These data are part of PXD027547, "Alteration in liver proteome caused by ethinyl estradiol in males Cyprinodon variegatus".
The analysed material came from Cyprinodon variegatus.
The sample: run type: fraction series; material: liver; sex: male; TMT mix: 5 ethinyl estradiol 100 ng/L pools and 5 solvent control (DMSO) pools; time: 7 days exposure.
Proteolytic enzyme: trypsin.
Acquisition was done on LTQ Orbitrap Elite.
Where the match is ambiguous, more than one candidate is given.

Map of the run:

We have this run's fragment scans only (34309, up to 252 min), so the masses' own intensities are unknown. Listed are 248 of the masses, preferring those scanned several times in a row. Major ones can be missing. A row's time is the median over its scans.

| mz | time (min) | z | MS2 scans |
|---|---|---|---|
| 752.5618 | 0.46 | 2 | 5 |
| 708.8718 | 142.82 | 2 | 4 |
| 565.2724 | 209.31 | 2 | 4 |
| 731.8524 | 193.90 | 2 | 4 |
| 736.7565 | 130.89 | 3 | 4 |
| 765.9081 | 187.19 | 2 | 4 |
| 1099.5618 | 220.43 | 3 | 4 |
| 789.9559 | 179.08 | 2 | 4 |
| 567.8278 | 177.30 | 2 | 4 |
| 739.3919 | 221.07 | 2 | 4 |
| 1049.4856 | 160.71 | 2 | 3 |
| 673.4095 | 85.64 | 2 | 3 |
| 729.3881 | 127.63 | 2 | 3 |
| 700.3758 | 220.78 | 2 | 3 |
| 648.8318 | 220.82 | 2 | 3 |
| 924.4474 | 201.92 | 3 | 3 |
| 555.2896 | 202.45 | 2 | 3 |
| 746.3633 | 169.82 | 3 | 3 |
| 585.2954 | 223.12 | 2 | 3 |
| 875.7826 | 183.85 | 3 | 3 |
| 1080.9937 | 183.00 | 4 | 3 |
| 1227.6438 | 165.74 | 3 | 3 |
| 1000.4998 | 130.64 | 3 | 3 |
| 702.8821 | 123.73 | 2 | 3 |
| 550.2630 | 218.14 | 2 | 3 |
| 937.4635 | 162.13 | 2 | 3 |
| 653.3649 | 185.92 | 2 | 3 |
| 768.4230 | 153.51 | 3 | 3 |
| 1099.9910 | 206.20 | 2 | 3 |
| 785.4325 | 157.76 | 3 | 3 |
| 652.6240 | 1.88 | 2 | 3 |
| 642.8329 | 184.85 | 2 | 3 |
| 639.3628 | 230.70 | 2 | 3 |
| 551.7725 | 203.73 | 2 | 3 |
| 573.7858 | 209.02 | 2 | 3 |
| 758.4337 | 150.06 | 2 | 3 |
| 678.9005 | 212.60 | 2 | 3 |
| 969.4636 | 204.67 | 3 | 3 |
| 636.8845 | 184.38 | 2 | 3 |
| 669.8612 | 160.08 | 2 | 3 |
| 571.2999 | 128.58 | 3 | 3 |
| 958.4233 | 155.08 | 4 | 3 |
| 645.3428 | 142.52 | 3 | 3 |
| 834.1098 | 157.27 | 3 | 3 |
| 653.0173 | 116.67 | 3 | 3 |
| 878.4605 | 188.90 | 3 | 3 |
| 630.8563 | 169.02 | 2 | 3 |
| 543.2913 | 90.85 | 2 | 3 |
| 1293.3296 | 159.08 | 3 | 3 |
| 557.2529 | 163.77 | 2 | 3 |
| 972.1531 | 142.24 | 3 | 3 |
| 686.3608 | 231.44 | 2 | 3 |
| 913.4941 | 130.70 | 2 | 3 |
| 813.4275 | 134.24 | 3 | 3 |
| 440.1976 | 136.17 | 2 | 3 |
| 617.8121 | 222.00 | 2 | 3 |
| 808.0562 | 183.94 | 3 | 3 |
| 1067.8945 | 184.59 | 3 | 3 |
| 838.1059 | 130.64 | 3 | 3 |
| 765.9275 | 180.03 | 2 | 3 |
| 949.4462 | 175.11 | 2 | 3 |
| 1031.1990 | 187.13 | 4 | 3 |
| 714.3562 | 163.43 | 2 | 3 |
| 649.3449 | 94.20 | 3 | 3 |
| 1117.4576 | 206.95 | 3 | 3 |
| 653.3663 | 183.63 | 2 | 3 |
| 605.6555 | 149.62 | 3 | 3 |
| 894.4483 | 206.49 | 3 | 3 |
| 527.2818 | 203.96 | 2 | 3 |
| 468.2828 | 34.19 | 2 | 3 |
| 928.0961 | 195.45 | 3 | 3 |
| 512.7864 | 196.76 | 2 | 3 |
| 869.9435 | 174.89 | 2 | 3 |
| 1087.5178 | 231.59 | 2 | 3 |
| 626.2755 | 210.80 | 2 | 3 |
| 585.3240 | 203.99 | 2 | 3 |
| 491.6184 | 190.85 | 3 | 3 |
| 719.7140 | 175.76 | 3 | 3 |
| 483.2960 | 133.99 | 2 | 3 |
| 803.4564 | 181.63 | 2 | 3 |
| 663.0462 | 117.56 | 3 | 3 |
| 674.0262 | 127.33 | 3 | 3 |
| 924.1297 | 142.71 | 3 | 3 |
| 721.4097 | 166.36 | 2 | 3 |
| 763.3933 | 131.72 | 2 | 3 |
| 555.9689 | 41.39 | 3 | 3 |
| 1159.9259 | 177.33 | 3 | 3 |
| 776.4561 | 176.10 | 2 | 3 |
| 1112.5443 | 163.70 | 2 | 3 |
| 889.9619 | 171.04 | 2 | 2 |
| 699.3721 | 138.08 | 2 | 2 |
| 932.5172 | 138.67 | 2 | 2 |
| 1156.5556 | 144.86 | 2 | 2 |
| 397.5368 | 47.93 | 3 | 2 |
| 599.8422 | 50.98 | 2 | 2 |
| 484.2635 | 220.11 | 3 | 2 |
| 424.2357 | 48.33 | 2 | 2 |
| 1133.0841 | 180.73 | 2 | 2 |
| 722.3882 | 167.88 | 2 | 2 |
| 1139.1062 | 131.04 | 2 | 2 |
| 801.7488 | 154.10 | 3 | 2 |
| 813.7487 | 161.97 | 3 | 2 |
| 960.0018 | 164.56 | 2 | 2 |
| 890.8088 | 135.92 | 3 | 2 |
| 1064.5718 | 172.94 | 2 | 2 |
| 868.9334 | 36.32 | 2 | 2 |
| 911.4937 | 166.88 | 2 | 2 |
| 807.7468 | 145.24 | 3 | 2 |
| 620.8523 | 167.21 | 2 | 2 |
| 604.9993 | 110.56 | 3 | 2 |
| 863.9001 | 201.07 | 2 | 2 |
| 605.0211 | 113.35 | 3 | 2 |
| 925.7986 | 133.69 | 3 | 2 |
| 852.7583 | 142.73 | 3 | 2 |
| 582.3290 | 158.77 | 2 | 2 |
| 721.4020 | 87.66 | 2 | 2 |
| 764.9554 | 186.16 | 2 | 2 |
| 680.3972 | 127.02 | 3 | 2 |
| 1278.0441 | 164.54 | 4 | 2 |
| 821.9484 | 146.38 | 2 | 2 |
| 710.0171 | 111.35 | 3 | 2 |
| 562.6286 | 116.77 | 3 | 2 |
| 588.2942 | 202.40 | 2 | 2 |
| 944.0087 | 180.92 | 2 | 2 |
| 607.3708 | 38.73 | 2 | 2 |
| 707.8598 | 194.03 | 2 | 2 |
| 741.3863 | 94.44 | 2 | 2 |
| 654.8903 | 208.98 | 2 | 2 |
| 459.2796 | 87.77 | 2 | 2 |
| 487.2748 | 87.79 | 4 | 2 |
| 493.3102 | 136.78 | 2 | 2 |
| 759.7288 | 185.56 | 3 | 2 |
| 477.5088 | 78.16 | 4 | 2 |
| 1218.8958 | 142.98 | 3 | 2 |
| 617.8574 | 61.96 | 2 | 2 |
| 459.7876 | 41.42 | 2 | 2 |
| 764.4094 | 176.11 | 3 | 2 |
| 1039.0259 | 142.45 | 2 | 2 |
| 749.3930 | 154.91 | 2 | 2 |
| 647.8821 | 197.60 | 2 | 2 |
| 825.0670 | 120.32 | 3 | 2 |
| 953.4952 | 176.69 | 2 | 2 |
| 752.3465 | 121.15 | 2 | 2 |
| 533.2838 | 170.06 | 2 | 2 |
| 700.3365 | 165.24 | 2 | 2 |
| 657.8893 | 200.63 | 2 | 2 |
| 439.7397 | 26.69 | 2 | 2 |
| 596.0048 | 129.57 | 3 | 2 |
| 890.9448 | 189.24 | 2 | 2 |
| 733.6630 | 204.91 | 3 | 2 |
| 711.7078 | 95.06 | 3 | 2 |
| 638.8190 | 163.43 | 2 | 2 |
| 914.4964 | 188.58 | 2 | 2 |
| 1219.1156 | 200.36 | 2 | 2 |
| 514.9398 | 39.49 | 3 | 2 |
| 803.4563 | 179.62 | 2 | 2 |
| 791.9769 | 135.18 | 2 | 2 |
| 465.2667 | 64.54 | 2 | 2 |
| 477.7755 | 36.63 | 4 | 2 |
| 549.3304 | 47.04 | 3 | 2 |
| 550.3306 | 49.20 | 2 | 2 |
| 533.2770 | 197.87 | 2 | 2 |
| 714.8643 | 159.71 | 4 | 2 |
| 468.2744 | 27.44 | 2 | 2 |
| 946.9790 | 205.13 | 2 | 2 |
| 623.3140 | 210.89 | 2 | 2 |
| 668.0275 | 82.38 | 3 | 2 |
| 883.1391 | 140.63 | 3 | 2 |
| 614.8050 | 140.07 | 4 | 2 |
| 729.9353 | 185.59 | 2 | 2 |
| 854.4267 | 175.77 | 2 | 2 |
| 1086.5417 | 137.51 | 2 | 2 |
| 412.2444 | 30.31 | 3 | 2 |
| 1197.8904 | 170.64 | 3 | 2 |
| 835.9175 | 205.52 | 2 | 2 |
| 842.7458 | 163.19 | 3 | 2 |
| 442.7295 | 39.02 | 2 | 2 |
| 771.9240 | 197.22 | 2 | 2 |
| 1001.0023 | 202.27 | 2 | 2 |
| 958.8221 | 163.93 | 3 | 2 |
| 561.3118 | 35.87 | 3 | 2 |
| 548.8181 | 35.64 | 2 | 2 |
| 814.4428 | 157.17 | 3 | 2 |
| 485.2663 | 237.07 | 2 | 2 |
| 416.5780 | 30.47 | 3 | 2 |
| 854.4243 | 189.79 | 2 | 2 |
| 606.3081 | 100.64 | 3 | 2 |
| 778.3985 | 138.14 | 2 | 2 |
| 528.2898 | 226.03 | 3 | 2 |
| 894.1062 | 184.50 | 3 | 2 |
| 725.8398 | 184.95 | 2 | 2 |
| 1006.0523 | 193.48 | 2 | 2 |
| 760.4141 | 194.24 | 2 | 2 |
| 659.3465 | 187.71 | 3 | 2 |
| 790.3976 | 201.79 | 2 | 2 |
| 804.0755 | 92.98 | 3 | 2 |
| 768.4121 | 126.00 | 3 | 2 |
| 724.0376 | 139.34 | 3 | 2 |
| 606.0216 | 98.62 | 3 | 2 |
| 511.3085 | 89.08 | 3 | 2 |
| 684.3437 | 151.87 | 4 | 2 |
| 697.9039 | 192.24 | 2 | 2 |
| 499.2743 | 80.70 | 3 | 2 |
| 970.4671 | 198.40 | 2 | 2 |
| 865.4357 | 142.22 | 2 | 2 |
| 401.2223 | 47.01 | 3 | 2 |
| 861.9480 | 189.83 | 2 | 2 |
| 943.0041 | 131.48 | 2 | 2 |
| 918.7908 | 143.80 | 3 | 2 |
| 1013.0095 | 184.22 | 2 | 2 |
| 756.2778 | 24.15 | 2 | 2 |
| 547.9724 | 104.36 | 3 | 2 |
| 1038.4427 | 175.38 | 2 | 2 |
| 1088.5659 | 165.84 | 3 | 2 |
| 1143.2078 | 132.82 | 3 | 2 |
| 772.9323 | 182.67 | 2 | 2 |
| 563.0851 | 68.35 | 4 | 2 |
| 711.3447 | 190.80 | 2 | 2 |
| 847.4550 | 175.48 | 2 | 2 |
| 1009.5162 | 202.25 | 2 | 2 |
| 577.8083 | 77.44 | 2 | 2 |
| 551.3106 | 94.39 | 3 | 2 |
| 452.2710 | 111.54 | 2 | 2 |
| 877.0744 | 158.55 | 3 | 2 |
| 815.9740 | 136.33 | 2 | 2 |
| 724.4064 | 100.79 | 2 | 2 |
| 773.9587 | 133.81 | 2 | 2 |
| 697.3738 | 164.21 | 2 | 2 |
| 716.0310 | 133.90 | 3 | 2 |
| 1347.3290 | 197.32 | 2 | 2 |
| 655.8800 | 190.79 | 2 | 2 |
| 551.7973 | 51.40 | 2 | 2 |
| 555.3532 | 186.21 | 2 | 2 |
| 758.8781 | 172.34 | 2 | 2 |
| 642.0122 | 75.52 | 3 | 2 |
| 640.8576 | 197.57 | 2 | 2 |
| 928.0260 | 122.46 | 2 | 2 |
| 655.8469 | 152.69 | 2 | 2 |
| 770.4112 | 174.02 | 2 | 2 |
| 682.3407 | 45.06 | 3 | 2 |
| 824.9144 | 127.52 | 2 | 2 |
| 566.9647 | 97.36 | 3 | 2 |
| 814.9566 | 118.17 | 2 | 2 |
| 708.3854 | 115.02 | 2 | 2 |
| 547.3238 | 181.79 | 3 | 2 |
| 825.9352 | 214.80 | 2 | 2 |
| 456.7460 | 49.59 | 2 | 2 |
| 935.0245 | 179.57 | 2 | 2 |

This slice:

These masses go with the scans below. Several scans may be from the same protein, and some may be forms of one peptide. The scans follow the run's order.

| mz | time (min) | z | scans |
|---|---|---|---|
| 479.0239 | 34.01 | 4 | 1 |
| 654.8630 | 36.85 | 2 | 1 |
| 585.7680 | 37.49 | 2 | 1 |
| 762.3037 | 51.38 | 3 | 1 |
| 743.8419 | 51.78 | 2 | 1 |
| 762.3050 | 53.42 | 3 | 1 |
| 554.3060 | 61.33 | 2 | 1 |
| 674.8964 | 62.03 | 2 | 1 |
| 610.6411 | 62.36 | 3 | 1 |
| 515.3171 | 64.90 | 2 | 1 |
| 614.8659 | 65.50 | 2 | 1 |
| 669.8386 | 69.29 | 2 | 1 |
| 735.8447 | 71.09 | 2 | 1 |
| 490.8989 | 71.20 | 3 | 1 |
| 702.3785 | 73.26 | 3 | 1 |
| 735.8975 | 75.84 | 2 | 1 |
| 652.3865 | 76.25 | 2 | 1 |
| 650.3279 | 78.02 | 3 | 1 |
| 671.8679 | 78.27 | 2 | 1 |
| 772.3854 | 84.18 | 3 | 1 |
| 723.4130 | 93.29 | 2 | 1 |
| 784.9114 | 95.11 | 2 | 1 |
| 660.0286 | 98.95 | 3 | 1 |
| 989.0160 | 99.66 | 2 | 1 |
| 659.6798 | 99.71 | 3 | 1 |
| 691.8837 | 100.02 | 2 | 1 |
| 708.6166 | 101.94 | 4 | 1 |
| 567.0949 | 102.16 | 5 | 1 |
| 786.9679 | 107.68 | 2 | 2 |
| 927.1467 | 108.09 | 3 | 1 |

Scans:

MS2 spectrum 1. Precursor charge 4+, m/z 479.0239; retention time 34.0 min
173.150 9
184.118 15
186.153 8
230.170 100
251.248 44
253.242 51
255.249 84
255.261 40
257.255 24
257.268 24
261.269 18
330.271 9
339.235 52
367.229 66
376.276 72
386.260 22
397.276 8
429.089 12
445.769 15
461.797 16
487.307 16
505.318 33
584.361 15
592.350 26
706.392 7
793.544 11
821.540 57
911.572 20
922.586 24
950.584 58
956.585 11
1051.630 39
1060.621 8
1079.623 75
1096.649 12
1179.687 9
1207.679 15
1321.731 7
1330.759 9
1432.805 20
Ranking:
1. [+229.1629]-HPK[+229.1629]EEQNSEK[+229.1629]: 0.99
What each peak is: b1²⁺ (184.118), cleaved tag (230.170), a1 (339.235), b1 (367.229), y1 (376.276), y2-H2O (487.307), y2 (505.318), internal PK[+229.1629]E (584.361), y3 (592.350), y4 (706.392), a3 (793.544), b3 (821.540), a4 (922.586), b4 (950.584), a5 (1051.630), b5 (1079.623), a6 (1179.687), b6 (1207.679), b7 (1321.731)

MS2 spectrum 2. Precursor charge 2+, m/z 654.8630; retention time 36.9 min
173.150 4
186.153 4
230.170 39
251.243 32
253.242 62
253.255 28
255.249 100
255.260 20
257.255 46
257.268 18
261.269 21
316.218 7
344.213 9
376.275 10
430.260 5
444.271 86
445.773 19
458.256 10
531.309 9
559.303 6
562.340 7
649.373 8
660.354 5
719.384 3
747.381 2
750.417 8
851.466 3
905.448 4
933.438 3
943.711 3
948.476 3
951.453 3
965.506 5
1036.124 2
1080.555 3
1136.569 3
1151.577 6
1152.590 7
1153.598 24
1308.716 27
Ranking:
1. [+229.1629]-NNTTSGEK[+229.1629]: 0.99
What each peak is: cleaved tag (230.170), a1 (316.218), b1 (344.213), y1 (376.275), a2 (430.260), b2 (458.256), a3 (531.309), b3 (559.303), y3 (562.340), y4 (649.373), b4 (660.354), a5 (719.384), b5 (747.381), y5 (750.417), y6 (851.466), a7 (905.448), b7 (933.438), y7-NH3 (948.476), y7 (965.506), p (1308.716)

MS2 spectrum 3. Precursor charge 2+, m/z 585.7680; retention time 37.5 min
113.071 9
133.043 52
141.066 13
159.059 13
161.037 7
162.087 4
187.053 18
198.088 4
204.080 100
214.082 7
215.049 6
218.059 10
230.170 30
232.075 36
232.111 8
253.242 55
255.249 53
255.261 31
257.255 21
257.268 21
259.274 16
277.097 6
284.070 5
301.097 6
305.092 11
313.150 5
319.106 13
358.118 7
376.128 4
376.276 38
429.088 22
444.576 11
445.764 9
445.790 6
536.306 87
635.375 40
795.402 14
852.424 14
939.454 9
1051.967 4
Ranking:
1. C[+57.0215]ASGC[+57.0215]VC[+57.0215]K[+229.1629]: 0.99
What each peak is: a1 (133.043), a2 (204.080), internal GC[+57.0215] (218.059), cleaved tag (230.170), b2 (232.075), b3-H2O (301.097), internal SGC[+57.0215] (305.092), b3 (319.106), b4-H2O (358.118), b4 (376.128), y1 (376.276), y2 (536.306), y3 (635.375), y4 (795.402), y5 (852.424), y6 (939.454)

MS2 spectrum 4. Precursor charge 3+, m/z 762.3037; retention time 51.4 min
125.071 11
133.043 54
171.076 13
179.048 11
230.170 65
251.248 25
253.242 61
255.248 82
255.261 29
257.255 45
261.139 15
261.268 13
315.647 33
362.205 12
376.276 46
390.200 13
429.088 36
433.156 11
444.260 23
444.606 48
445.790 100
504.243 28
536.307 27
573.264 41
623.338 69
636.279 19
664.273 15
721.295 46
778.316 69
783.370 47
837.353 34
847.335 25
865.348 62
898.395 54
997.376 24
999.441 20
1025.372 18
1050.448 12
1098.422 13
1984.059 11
Ranking:
1. [+229.1629]-C[+57.0215]NC[+57.0215]GGSC[+57.0215]TC[+57.0215]TN[+0.9840]C[+57.0215]SC[+57.0215]K[+229.1629]: 0.90
What each peak is: C(cam) immonium (133.043), cleaved tag (230.170), a1 (362.205), y1 (376.276), b1 (390.200), b2 (504.243), y2 (536.307), y3 (623.338), a3 (636.279), b3 (664.273), b4 (721.295), b5 (778.316), y4 (783.370), a6 (837.353), b6-H2O (847.335), b6 (865.348), y5 (898.395), y6 (999.441), b7 (1025.372)

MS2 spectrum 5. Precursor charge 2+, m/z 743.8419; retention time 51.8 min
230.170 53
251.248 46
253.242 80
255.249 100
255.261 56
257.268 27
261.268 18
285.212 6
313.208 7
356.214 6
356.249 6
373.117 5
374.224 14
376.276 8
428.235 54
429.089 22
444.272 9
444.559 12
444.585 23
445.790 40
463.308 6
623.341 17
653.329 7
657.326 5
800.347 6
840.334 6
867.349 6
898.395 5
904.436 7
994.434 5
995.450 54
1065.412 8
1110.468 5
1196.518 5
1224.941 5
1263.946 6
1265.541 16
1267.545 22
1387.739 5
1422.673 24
Ranking:
1. [+229.1629]-M[+15.9949]DPC[+57.0215]DC[+57.0215]SK[+229.1629]: 0.90
What each peak is: cleaved tag (230.170), y1 (376.276), b2-CH4SO (428.235), y2 (463.308), y3 (623.341), b5-CH4SO (800.347), y5 (898.395), y6 (995.450), y7 (1110.468)

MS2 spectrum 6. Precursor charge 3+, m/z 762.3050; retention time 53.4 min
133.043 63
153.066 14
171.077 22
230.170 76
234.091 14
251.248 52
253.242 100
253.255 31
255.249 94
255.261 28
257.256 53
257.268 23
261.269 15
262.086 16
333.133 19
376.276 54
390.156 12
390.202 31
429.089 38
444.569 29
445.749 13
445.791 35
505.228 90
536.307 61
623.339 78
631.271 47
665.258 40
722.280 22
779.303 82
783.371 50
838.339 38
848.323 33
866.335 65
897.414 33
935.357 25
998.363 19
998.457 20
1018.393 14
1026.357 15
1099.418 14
The same precursor as scan 4, but 2 min later. A modification may sit on another residue here, which would move the fragments between the two sites. Recurring here: that scan's b1, y1, y2, y3 and y4.
Ranking:
1. [+229.1629]-C[+57.0215]N[+0.9840]C[+57.0215]GGSC[+57.0215]TC[+57.0215]TNC[+57.0215]SC[+57.0215]K[+229.1629]: 0.99
What each peak is: C(cam) immonium (133.043), cleaved tag (230.170), internal C[+57.0215]T-CO (234.091), internal C[+57.0215]T (262.086), y1 (376.276), b1 (390.202), b2 (505.228), y2 (536.307), y3 (623.339), b3 (665.258), b4 (722.280), b5 (779.303), y4 (783.371), a6 (838.339), b6-H2O (848.323), b6 (866.335), y5 (897.414), y6 (998.457), b7 (1026.357)

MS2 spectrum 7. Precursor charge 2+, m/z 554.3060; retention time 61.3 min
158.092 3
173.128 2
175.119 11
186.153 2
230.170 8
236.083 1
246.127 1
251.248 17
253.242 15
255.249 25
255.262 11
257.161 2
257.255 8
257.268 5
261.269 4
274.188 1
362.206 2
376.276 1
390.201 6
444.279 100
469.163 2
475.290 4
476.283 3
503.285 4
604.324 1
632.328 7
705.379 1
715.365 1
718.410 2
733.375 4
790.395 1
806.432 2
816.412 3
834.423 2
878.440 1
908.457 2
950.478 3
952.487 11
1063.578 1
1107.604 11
Ranking:
1. [+229.1629]-C[+57.0215]IETTVR: 0.90
What each peak is: y1-NH3 (158.092), y1 (175.119), cleaved tag (230.170), y2-NH3 (257.161), y2 (274.188), a1 (362.206), b1 (390.201), a2 (475.290), y4 (476.283), b2 (503.285), b3 (632.328), a4 (705.379), b4-H2O (715.365), y6 (718.410), b4 (733.375), a5 (806.432), b5-H2O (816.412), b5 (834.423), p (1107.604)

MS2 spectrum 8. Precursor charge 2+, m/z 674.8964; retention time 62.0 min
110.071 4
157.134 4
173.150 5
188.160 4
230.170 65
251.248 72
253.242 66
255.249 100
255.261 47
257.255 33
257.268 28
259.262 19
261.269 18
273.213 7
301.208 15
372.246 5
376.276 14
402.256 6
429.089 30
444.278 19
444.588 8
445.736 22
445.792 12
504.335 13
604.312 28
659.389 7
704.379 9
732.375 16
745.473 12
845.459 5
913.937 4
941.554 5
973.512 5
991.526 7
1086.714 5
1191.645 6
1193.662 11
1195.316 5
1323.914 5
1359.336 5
Ranking:
1. [+229.1629]-ATSDQIQK[+229.1629]: 0.99
What each peak is: cleaved tag (230.170), a1 (273.213), b1 (301.208), y1 (376.276), b2 (402.256), y2 (504.335), b4 (604.312), a5 (704.379), b5 (732.375), y4 (745.473), b6 (845.459), b7 (973.512)

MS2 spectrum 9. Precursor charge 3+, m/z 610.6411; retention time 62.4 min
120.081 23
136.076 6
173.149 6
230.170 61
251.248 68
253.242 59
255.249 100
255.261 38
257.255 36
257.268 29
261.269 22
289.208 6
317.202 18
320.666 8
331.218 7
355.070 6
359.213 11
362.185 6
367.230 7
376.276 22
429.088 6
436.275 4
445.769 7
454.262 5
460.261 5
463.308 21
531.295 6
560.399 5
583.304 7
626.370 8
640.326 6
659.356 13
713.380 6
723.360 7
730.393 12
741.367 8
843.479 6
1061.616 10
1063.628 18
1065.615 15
Ranking:
1. [+229.1629]-HSEGTFSNDYSK[+229.1629]: 0.99
What each peak is: F immonium (120.081), Y immonium (136.076), cleaved tag (230.170), b4²⁺ (320.666), b5-H2O²⁺ (362.185), b1 (367.230), y1 (376.276), b2 (454.262), y2 (463.308), b3 (583.304), y3 (626.370), b4 (640.326), a5 (713.380), b5-H2O (723.360), b5 (741.367)
Probable second peptide in the scan: [+229.1629]-ETAQALK[+229.1629] (2+, m/z 609.88): b2 (460.261), b3 (531.295), y3 (560.399), b4 (659.356), b5 (730.393), b6 (843.479)

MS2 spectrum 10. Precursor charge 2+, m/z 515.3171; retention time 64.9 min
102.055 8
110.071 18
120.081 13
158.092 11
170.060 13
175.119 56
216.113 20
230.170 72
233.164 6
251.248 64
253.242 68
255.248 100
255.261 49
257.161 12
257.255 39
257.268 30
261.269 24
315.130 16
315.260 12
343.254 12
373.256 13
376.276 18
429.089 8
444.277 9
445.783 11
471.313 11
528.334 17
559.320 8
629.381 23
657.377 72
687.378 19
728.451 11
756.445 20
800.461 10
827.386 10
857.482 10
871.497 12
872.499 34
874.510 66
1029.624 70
Ranking:
1. [+229.1629]-LQGEVVR: 0.55
2. [+229.1629]-IQGEVVR: 0.40
The sequence fits with Ile and with Leu.
What each peak is, assuming the first: E immonium (102.055), y1-NH3 (158.092), y1 (175.119), cleaved tag (230.170), y2-NH3 (257.161), internal QGE (315.130), a1 (315.260), b1 (343.254), y3 (373.256), b2 (471.313), b3 (528.334), y5 (559.320), a4 (629.381), b4 (657.377), y6 (687.378), a5 (728.451), b5 (756.445), p (1029.624)

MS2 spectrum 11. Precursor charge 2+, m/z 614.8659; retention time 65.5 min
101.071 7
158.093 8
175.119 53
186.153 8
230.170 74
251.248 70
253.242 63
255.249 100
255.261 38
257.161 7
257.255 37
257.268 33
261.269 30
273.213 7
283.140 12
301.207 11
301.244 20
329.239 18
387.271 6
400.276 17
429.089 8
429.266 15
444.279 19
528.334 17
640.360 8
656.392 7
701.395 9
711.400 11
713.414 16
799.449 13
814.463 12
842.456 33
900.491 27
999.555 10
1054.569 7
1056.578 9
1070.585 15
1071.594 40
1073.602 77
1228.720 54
Ranking:
1. [+229.1629]-VAQQGELVR: 0.99
What each peak is: Q immonium (101.071), y1-NH3 (158.093), y1 (175.119), cleaved tag (230.170), y2-NH3 (257.161), a1 (301.244), b1 (329.239), y3 (387.271), b2 (400.276), b3 (528.334), b4 (656.392), y6 (701.395), b5 (713.414), a6 (814.463), b6 (842.456), y8 (900.491), p (1228.720)

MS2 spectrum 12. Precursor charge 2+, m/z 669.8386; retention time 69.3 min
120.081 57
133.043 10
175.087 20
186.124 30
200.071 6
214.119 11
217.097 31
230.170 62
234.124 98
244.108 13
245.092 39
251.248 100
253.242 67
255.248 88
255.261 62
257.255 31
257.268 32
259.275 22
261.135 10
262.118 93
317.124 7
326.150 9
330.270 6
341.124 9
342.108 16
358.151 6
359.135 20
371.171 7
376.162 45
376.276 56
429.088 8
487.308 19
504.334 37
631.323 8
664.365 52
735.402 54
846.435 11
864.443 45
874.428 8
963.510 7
Ranking:
1. NFNVEAC[+57.0215]QK[+229.1629]: 0.99
What each peak is: F immonium (120.081), C(cam) immonium (133.043), internal NV-CO (186.124), internal NV (214.119), cleaved tag (230.170), a2 (234.124), b2-H2O (244.108), b2-NH3 (245.092), b2 (262.118), b3-H2O (358.151), b3-NH3 (359.135), b3 (376.162), y1 (376.276), y2-NH3 (487.308), y2 (504.334), y3 (664.365), y4 (735.402), y5-H2O (846.435), y5 (864.443), y6 (963.510)

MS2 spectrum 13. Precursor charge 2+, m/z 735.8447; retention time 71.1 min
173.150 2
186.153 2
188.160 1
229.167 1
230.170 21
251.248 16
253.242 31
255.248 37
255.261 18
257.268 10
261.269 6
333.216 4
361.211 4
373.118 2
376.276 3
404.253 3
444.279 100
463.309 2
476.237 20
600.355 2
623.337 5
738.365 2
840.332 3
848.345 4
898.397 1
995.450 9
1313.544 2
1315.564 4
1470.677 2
Against scan 5, this peptide measures about 15.99 Da lighter. Shared peaks include scan 5's y1, y2, y3, y5 and y6.
Ranking:
1. [+229.1629]-MDPC[+57.0215]DC[+57.0215]SK[+229.1629]: 0.99
What each peak is: cleaved tag (230.170), a1 (333.216), b1 (361.211), y1 (376.276), y2 (463.309), b2 (476.237), y3 (623.337), y4 (738.365), b5 (848.345), y5 (898.397), y6 (995.450), p (1470.677)

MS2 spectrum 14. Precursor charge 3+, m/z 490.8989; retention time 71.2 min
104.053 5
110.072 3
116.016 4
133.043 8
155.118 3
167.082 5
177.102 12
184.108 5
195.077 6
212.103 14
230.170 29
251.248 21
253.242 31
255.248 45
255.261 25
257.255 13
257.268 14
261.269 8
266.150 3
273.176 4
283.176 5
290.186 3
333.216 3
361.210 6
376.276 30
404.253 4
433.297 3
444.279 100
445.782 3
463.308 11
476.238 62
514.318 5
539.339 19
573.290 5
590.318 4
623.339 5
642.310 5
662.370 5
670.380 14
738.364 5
Same neutral mass as scan 13, at another charge and at about the same time. The peaks in common include that scan's b1, b2, y1, y2, y3 and y4.
Ranking:
1. [+229.1629]-MDPC[+57.0215]DC[+57.0215]SK[+229.1629]: 0.99
What each peak is: M immonium (104.053), C(cam) immonium (133.043), cleaved tag (230.170), a1 (333.216), b1 (361.210), y1 (376.276), y2 (463.308), b2 (476.238), b3 (573.290), y3 (623.339), y4 (738.364)

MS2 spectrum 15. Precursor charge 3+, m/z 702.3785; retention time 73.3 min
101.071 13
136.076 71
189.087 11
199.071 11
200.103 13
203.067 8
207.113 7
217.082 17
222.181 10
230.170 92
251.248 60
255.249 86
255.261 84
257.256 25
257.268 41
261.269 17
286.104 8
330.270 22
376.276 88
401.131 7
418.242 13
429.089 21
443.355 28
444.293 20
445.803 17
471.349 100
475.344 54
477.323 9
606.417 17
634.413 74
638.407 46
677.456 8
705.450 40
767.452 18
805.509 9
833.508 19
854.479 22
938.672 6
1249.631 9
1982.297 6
Ranking:
1. K[+229.1629]IYAQSDSESEYVK[+229.1629]: 0.98
What each peak is: Q immonium (101.071), Y immonium (136.076), internal SE-CO (189.087), internal SE-H2O (199.071), internal AQ (200.103), internal SD (203.067), internal SE (217.082), cleaved tag (230.170), a1 (330.270), y1 (376.276), a2 (443.355), b2 (471.349), y2 (475.344), a3 (606.417), b3 (634.413), y3 (638.407), a4 (677.456), b4 (705.450), y4 (767.452), a5 (805.509), b5 (833.508), y5 (854.479)

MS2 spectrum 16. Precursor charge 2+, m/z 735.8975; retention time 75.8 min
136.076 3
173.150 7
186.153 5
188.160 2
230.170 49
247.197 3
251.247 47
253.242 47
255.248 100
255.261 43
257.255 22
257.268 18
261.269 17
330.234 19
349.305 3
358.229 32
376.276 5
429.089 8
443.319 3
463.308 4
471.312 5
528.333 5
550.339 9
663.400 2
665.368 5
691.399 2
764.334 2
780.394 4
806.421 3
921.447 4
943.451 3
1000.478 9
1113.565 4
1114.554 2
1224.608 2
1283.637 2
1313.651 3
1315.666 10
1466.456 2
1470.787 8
Ranking:
1. [+229.1629]-QIGYDDSSK[+229.1629]: 0.99
What each peak is: Y immonium (136.076), cleaved tag (230.170), a1 (330.234), b1 (358.229), y1 (376.276), a2 (443.319), y2 (463.308), b2 (471.312), b3 (528.333), y3 (550.339), a4 (663.400), y4 (665.368), b4 (691.399), y5 (780.394), b5 (806.421), b6 (921.447), y6 (943.451), y7 (1000.478), y8 (1113.565), p (1470.787)

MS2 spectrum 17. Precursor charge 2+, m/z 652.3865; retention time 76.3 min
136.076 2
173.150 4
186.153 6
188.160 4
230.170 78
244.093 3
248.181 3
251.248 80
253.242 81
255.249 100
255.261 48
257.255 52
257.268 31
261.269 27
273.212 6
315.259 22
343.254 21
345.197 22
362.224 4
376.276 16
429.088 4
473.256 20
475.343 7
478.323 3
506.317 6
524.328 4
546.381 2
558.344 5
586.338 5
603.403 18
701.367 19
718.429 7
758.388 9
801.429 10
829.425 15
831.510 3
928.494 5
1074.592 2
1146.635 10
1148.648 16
Ranking:
1. [+229.1629]-DQIDGAVK[+229.1629]: 0.98
What each peak is: cleaved tag (230.170), b1 (345.197), y1 (376.276), b2 (473.256), y2 (475.343), y3 (546.381), a3 (558.344), b3 (586.338), y4 (603.403), b4 (701.367), y5 (718.429), b5 (758.388), a6 (801.429), b6 (829.425), y6 (831.510), b7 (928.494)

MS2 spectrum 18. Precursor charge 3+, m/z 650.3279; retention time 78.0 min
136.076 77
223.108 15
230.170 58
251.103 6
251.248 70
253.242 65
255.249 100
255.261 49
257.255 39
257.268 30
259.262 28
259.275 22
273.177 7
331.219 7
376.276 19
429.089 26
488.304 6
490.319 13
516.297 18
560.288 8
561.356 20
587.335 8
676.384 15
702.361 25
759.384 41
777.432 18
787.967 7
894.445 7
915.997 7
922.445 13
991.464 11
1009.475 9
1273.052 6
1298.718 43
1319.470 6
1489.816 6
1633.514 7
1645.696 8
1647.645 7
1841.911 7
Ranking:
1. [+229.1629]-TGQADGYSYTDANK[+229.1629]: 0.99
What each peak is: Y immonium (136.076), cleaved tag (230.170), b1 (331.219), y1 (376.276), a3 (488.304), y2 (490.319), b3 (516.297), y3 (561.356), b4 (587.335), y4 (676.384), b5 (702.361), b6 (759.384), y5 (777.432), b7 (922.445), b8-H2O (991.464), b8 (1009.475)

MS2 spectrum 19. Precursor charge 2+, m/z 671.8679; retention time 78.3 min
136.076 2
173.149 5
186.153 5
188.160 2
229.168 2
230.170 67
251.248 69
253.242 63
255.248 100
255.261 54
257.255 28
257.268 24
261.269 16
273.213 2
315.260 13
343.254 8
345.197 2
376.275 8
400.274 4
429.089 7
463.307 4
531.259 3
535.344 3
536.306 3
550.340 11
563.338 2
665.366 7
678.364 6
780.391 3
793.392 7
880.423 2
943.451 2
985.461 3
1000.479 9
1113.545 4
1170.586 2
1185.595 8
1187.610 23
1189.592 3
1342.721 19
Against scan 16, the neutral mass is about 128.06 Da lighter. The peaks in common include scan 16's y1, y2, y3, y4, y5, y6 and y7. Moved by the same mass: that scan's b2 to 343.254 (b1 here), b3 to 400.274 (b2 here), b4 to 563.338 (b3 here), b5 to 678.364 (b4 here), b6 to 793.392 (b5 here).
Ranking:
1. [+229.1629]-IGYDDSSK[+229.1629]: 0.90
What each peak is: Y immonium (136.076), cleaved tag (230.170), a1 (315.260), b1 (343.254), y1 (376.275), b2 (400.274), y2 (463.307), a3 (535.344), y3 (550.340), b3 (563.338), y4 (665.366), b4 (678.364), y5 (780.391), b5 (793.392), b6 (880.423), y6 (943.451), y7 (1000.479), p (1342.721)

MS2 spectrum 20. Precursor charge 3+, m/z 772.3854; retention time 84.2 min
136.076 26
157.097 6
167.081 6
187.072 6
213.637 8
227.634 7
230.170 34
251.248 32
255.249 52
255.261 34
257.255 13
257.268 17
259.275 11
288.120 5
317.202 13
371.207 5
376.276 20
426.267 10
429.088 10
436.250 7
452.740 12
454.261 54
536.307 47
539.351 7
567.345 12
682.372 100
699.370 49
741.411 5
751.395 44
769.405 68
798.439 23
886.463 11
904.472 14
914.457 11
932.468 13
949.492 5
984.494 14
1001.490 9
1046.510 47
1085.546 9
Ranking:
1. [+229.1629]-SHIDSYNPSTGEVYC[+57.0215]K[+229.1629]: 0.99
What each peak is: Y immonium (136.076), internal GE (187.072), b2²⁺ (227.634), cleaved tag (230.170), internal TGE (288.120), b1 (317.202), y1 (376.276), a2 (426.267), b2-H2O (436.250), b2 (454.261), y2 (536.307), a3 (539.351), b3 (567.345), b4 (682.372), y3 (699.370), a5 (741.411), b5-H2O (751.395), b5 (769.405), y4 (798.439), a6 (904.472), b6-H2O (914.457), b6 (932.468), y6 (984.494), b7 (1046.510), y7 (1085.546)

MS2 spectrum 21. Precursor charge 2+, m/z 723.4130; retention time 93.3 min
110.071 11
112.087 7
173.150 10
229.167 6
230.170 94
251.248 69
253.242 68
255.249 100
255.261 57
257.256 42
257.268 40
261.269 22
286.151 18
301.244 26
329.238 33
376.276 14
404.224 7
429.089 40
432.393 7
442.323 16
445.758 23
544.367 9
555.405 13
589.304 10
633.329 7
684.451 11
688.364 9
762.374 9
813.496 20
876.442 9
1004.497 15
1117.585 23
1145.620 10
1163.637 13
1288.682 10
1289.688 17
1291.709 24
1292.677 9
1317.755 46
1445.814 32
Ranking:
1. [+229.1629]-VLLEETAGTRQ: 0.99
What each peak is: R-NH3 immonium (112.087), cleaved tag (230.170), y2-NH3 (286.151), a1 (301.244), b1 (329.238), y3 (404.224), b2 (442.323), b3 (555.405), y6 (633.329), b4 (684.451), y7 (762.374), b5 (813.496), y9 (1004.497), y10 (1117.585), p (1445.814)

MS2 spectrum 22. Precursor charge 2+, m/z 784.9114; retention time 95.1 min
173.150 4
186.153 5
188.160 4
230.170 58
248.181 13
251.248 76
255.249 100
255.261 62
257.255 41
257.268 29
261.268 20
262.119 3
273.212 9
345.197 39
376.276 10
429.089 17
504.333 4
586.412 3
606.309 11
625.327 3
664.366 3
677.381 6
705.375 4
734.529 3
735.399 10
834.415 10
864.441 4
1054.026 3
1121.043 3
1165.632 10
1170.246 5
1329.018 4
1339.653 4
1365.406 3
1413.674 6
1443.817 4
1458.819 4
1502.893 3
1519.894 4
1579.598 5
Compared with scan 12, this peptide measures about 230.15 Da heavier. Shared peaks include scan 12's y1, y2, y3, y4 and y5. Moved by the same mass: scan 12's b3 to 606.309.
Ranking:
1. [+229.1629]-N[+0.9840]FNVEAC[+57.0215]QK[+229.1629]: 0.99
What each peak is: cleaved tag (230.170), b1 (345.197), y1 (376.276), y2 (504.333), b3 (606.309), y3 (664.366), a4 (677.381), b4 (705.375), y4 (735.399), b5 (834.415), y5 (864.441)

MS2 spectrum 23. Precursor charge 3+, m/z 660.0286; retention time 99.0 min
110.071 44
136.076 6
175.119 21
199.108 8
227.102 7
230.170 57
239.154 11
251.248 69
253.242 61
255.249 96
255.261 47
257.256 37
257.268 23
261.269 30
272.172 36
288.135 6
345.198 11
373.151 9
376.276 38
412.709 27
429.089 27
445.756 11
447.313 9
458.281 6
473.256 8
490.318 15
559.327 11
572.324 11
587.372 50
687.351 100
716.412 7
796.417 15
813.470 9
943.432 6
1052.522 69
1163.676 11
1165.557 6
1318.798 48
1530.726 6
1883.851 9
Ranking:
1. [+229.1629]-GEGVDHLDLPEPNK[+229.1629]: 0.99
What each peak is: H immonium (110.071), cleaved tag (230.170), y1 (376.276), b6²⁺ (412.709), b3 (473.256), y2 (490.318), b4 (572.324), y3 (587.372), b5 (687.351), y4 (716.412), y5 (813.470), b8 (1052.522)

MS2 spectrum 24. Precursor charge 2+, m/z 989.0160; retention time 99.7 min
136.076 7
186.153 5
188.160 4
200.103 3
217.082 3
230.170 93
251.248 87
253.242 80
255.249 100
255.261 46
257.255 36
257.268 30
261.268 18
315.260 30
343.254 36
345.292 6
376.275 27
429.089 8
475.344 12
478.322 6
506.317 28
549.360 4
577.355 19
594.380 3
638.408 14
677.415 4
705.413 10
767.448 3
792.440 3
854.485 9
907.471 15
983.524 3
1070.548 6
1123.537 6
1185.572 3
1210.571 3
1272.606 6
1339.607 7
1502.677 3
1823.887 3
Against scan 15, the neutral mass is about 128.10 Da lighter. Recurring here: that scan's y1, y2, y3, y4 and y5. Moved by the same mass: scan 15's b2 to 343.254 (b1 here), b3 to 506.317 (b2 here), b4 to 577.355 (b3 here), b5 to 705.413 (b4 here).
Ranking:
1. [+229.1629]-IYAQSDSESEYVK[+229.1629]: 0.99
What each peak is: Y immonium (136.076), cleaved tag (230.170), a1 (315.260), b1 (343.254), y1 (376.275), y2 (475.344), a2 (478.322), b2 (506.317), a3 (549.360), b3 (577.355), y3 (638.408), a4 (677.415), b4 (705.413), y4 (767.448), b5 (792.440), y5 (854.485), b6 (907.471), y6 (983.524), y7 (1070.548), b8 (1123.537), y8 (1185.572), b9 (1210.571), y9 (1272.606), b10 (1339.607), b11 (1502.677)

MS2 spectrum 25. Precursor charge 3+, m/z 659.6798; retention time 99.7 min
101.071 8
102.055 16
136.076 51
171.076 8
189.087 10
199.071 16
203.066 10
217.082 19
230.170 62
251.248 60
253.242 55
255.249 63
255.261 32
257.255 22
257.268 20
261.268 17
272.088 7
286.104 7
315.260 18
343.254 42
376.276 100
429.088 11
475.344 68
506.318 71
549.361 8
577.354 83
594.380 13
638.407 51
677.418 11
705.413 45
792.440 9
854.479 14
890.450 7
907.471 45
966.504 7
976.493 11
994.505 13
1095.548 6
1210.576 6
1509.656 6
Same neutral mass as scan 24, at another charge and at about the same time. Recurring here: that scan's b4, b5, b6, b9, y1, y2, y3 and y5.
Ranking:
1. [+229.1629]-IYAQSDSESEYVK[+229.1629]: 0.99
What each peak is: Q immonium (101.071), E immonium (102.055), Y immonium (136.076), internal SE-CO (189.087), internal SE-H2O (199.071), internal SD (203.066), internal SE (217.082), cleaved tag (230.170), a1 (315.260), b1 (343.254), y1 (376.276), y2 (475.344), b2 (506.318), a3 (549.361), b3 (577.354), y3 (638.407), a4 (677.418), b4 (705.413), b5 (792.440), y5 (854.479), b6-NH3 (890.450), b6 (907.471), y6-NH3 (966.504), b7-H2O (976.493), b7 (994.505), b9 (1210.576)

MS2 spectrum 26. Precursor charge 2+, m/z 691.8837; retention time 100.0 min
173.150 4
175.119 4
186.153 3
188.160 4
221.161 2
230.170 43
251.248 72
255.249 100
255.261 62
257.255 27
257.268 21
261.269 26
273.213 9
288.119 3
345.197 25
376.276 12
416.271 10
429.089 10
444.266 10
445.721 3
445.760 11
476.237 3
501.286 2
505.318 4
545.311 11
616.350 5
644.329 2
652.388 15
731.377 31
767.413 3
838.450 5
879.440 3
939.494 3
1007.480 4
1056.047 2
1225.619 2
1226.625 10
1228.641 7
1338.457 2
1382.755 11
Ranking:
1. EK[+229.1629]EDFEK[+229.1629]: 0.55
2. other: 0.45
What each peak is: cleaved tag (230.170), y1 (376.276), y2 (505.318), b3 (616.350), y3 (652.388), b4 (731.377), y4 (767.413), b6 (1007.480), p (1382.755)

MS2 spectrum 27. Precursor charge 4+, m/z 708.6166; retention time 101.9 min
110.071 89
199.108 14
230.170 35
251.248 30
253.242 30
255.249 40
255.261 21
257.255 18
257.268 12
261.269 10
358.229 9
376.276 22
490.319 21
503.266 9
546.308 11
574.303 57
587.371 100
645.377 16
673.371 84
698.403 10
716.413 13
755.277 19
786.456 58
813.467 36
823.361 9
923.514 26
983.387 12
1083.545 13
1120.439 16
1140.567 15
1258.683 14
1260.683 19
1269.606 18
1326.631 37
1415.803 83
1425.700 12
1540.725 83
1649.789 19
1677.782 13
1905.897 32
Compared with scan 23, the neutral mass is about 853.37 Da heavier. Recurring here: that scan's y1, y2, y3, y4 and y5. Shifted by that mass: that scan's b3 to 1326.631 (b11 here), b4 to 1425.700 (b12 here), b5 to 1540.725 (b13 here), b8 to 1905.897 (b16 here).
Ranking:
1. [+229.1629]-SEGAVIHC[+57.0215]GEGVDHLDLPEPNK[+229.1629]: 0.99
What each peak is: H immonium (110.071), cleaved tag (230.170), y1 (376.276), y2 (490.319), b3 (503.266), a4 (546.308), b4 (574.303), y3 (587.371), a5 (645.377), b5 (673.371), y4-H2O (698.403), y4 (716.413), b6 (786.456), y5 (813.467), b7 (923.514), b8 (1083.545), b9 (1140.567), b10 (1269.606), b11 (1326.631), b12 (1425.700), b13 (1540.725), a14 (1649.789), b14 (1677.782), b16 (1905.897)

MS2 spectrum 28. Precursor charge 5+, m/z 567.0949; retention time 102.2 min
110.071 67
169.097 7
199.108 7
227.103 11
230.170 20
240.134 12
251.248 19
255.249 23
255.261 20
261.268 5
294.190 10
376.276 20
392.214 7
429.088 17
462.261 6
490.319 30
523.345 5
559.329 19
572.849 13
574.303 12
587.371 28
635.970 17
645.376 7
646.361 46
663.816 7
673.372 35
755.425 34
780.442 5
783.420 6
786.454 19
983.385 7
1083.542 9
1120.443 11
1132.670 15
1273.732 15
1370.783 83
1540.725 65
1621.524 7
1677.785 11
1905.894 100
The same neutral mass as scan 27, in a different charge state and at about the same time. The peaks in common include that scan's b6, b8, b13, b14, b16, y1, y2 and y3.
Ranking:
1. [+229.1629]-SEGAVIHC[+57.0215]GEGVDHLDLPEPNK[+229.1629]: 0.99
What each peak is: H immonium (110.071), internal PE-CO (199.108), internal PE (227.103), cleaved tag (230.170), y3²⁺ (294.190), y1 (376.276), b7²⁺ (462.261), y2 (490.319), b4 (574.303), y3 (587.371), b16³⁺ (635.970), a5 (645.376), y9²⁺ (646.361), b11²⁺ (663.816), b5 (673.372), b6 (786.454), b8 (1083.542), b13 (1540.725), b14 (1677.785), b16 (1905.894)

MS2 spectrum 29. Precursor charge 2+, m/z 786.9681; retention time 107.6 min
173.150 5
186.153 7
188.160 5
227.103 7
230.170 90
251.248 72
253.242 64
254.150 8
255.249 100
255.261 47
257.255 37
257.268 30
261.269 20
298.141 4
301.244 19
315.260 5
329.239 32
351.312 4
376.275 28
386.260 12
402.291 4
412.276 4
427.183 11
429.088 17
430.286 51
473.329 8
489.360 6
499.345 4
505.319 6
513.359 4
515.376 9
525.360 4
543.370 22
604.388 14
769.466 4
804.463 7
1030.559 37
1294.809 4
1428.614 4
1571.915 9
Ranking:
1. [+229.1629]-VTIPEAEVEK[+229.1629]: 0.99
What each peak is: cleaved tag (230.170), internal PEA (298.141), a1 (301.244), b1 (329.239), y1 (376.275), a2 (402.291), b2-H2O (412.276), internal PEAE (427.183), b2 (430.286), y2 (505.319), a3 (515.376), b3-H2O (525.360), b3 (543.370), y3 (604.388), b5 (769.466), y5 (804.463), y7 (1030.559)

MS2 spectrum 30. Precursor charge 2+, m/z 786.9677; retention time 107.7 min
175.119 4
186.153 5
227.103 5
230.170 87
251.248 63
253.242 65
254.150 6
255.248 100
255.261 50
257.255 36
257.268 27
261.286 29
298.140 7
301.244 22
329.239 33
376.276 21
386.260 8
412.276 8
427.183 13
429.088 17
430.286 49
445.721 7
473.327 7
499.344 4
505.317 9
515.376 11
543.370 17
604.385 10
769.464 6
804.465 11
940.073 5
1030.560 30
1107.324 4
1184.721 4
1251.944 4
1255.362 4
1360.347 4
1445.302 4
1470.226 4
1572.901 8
The same precursor as scan 29 and at about the same time. Recurring here: that scan's b2, b3, b5, y1, y2, y3, y5 and y7.
Ranking:
1. [+229.1629]-VTIPEAEVEK[+229.1629]: 0.99
What each peak is: cleaved tag (230.170), internal PEA (298.140), a1 (301.244), b1 (329.239), y1 (376.276), b2-H2O (412.276), internal PEAE (427.183), b2 (430.286), y2 (505.317), a3 (515.376), b3 (543.370), y3 (604.385), b5 (769.464), y5 (804.465), y7 (1030.560)

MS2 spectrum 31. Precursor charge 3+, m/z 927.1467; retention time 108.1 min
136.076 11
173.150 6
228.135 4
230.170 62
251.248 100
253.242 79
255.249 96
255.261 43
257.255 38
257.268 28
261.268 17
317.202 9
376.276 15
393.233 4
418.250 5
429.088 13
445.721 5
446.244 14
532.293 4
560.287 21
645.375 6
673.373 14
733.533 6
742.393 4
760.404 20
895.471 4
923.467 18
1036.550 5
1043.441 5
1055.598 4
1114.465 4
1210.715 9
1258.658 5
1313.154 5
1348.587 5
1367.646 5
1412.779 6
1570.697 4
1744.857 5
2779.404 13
Ranking:
1. [+229.1629]-SENLSYIESDSDSENFK[+229.1629]K[+229.1629]: 0.99
What each peak is: Y immonium (136.076), cleaved tag (230.170), b1 (317.202), y1 (376.276), a2 (418.250), b2 (446.244), a3 (532.293), b3 (560.287), a4 (645.375), b4 (673.373), y2 (733.533), b5-H2O (742.393), b5 (760.404), a6 (895.471), b6 (923.467), b7 (1036.550), y6 (1210.715), b10 (1367.646), y8 (1412.779)

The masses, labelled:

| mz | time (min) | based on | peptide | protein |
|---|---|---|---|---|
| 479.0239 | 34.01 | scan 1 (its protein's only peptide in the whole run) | [+229.1629]-HPK[+229.1629]EEQNSEK[+229.1629] | HIG1 hypoxia inducible domain family member 1A (A0A3Q2D9G8) (rests on one peptide) |
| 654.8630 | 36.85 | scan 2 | [+229.1629]-NNTTSGEK[+229.1629] | Bifunctional glutamate/proline--tRNA ligase (A0A3Q2GC26) |
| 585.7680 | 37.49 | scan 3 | C[+57.0215]ASGC[+57.0215]VC[+57.0215]K[+229.1629] | Metallothionein (A0A3Q2FS41) |
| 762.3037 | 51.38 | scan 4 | [+229.1629]-C[+57.0215]NC[+57.0215]GGSC[+57.0215]TC[+57.0215]TN[+0.9840]C[+57.0215]SC[+57.0215]K[+229.1629] | Metallothionein (A0A3Q2FS41) |
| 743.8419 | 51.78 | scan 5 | [+229.1629]-M[+15.9949]DPC[+57.0215]DC[+57.0215]SK[+229.1629] | Metallothionein (A0A3Q2FS41) |
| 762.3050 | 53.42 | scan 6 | [+229.1629]-C[+57.0215]N[+0.9840]C[+57.0215]GGSC[+57.0215]TC[+57.0215]TNC[+57.0215]SC[+57.0215]K[+229.1629] | Metallothionein (A0A3Q2FS41) |
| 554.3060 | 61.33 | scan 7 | [+229.1629]-C[+57.0215]IETTVR | Aldehyde dehydrogenase 8 family, member A1 (A0A3Q2C7C0) |
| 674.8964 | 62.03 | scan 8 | [+229.1629]-ATSDQIQK[+229.1629] | Uncharacterized protein (A0A3Q2D9U9) |
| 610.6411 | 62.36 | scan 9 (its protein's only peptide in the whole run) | [+229.1629]-HSEGTFSNDYSK[+229.1629] | Glucagon a (A0A3Q2GHH2) (rests on one peptide) |
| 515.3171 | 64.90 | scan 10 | [+229.1629]-LQGEVVR (I or L uncertain) | Bifunctional glutamate/proline--tRNA ligase (A0A3Q2GC26) |
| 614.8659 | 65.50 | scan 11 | [+229.1629]-VAQQGELVR | Bifunctional glutamate/proline--tRNA ligase (A0A3Q2GC26) |
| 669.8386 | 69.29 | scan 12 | NFNVEAC[+57.0215]QK[+229.1629] | Cytochrome P450 4V2 (A0A3Q2E6G6) |
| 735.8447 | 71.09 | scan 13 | [+229.1629]-MDPC[+57.0215]DC[+57.0215]SK[+229.1629] | Metallothionein (A0A3Q2FS41) |
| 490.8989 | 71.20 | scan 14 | [+229.1629]-MDPC[+57.0215]DC[+57.0215]SK[+229.1629] | Metallothionein (A0A3Q2FS41) |
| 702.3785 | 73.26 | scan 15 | K[+229.1629]IYAQSDSESEYVK[+229.1629] | Cytochrome P450 4V2 (A0A3Q2E6G6) |
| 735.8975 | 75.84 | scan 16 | [+229.1629]-QIGYDDSSK[+229.1629] | S-adenosylmethionine synthase (A0A3Q2G701) |
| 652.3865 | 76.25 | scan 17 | [+229.1629]-DQIDGAVK[+229.1629] | Bifunctional glutamate/proline--tRNA ligase (A0A3Q2GC26) |
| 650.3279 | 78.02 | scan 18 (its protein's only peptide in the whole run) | [+229.1629]-TGQADGYSYTDANK[+229.1629] | Cytochrome c (A0A3Q2D5B7) (rests on one peptide) |
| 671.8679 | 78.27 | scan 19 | [+229.1629]-IGYDDSSK[+229.1629] | S-adenosylmethionine synthase (A0A3Q2G701) |
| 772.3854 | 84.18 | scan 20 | [+229.1629]-SHIDSYNPSTGEVYC[+57.0215]K[+229.1629] | Aldehyde dehydrogenase 8 family, member A1 (A0A3Q2C7C0) |
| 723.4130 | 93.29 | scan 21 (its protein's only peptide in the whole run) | [+229.1629]-VLLEETAGTRQ | Carnitine O-acetyltransferase (A0A3Q2E176) (rests on one peptide) |
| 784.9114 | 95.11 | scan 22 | [+229.1629]-N[+0.9840]FNVEAC[+57.0215]QK[+229.1629] | Cytochrome P450 4V2 (A0A3Q2E6G6) |
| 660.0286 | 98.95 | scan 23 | [+229.1629]-GEGVDHLDLPEPNK[+229.1629] | Aldehyde dehydrogenase 8 family, member A1 (A0A3Q2C7C0) |
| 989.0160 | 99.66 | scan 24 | [+229.1629]-IYAQSDSESEYVK[+229.1629] | Cytochrome P450 4V2 (A0A3Q2E6G6) |
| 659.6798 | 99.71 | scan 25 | [+229.1629]-IYAQSDSESEYVK[+229.1629] | Cytochrome P450 4V2 (A0A3Q2E6G6) |
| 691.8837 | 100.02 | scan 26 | EK[+229.1629]EDFEK[+229.1629] (uncertain) | Bifunctional glutamate/proline--tRNA ligase (A0A3Q2GC26), if the peptide is right |
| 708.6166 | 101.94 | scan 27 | [+229.1629]-SEGAVIHC[+57.0215]GEGVDHLDLPEPNK[+229.1629] | Aldehyde dehydrogenase 8 family, member A1 (A0A3Q2C7C0) |
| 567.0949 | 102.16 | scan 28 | [+229.1629]-SEGAVIHC[+57.0215]GEGVDHLDLPEPNK[+229.1629] | Aldehyde dehydrogenase 8 family, member A1 (A0A3Q2C7C0) |
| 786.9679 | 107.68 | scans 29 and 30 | [+229.1629]-VTIPEAEVEK[+229.1629] | Bifunctional glutamate/proline--tRNA ligase (A0A3Q2GC26) |
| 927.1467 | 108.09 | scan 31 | [+229.1629]-SENLSYIESDSDSENFK[+229.1629]K[+229.1629] | a variant or close relative of Cytochrome P450 4V2 (A0A3Q2E6G6) |

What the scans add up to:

- Scans 2, 10, 11, 17, 29 and 30: 5 peptides of Bifunctional glutamate/proline--tRNA ligase (A0A3Q2GC26). These scans cover residues 152-159, 806-812, 896-903, 952-960 and 1444-1453 of its 1566 residues. Scan 26 may belong here too.
- Scans 3, 4, 5, 6, 13 and 14: 3 peptides of Metallothionein (A0A3Q2FS41). These scans cover residues 1-8, 11-25 and 41-48 of its 58 residues.
- Scans 7, 20, 23, 27 and 28: 4 peptides of Aldehyde dehydrogenase 8 family, member A1 (A0A3Q2C7C0). These scans cover residues 23-38, 250-256 and 326-347 of its 466 residues.
- Scans 12, 15, 22, 24, 25 and 31: 4 peptides of Cytochrome P450 4V2 (A0A3Q2E6G6) or of its close relatives.
- Scans 16 and 19: 2 peptides of S-adenosylmethionine synthase (A0A3Q2G701). These scans cover residues 90-98 of its 396 residues.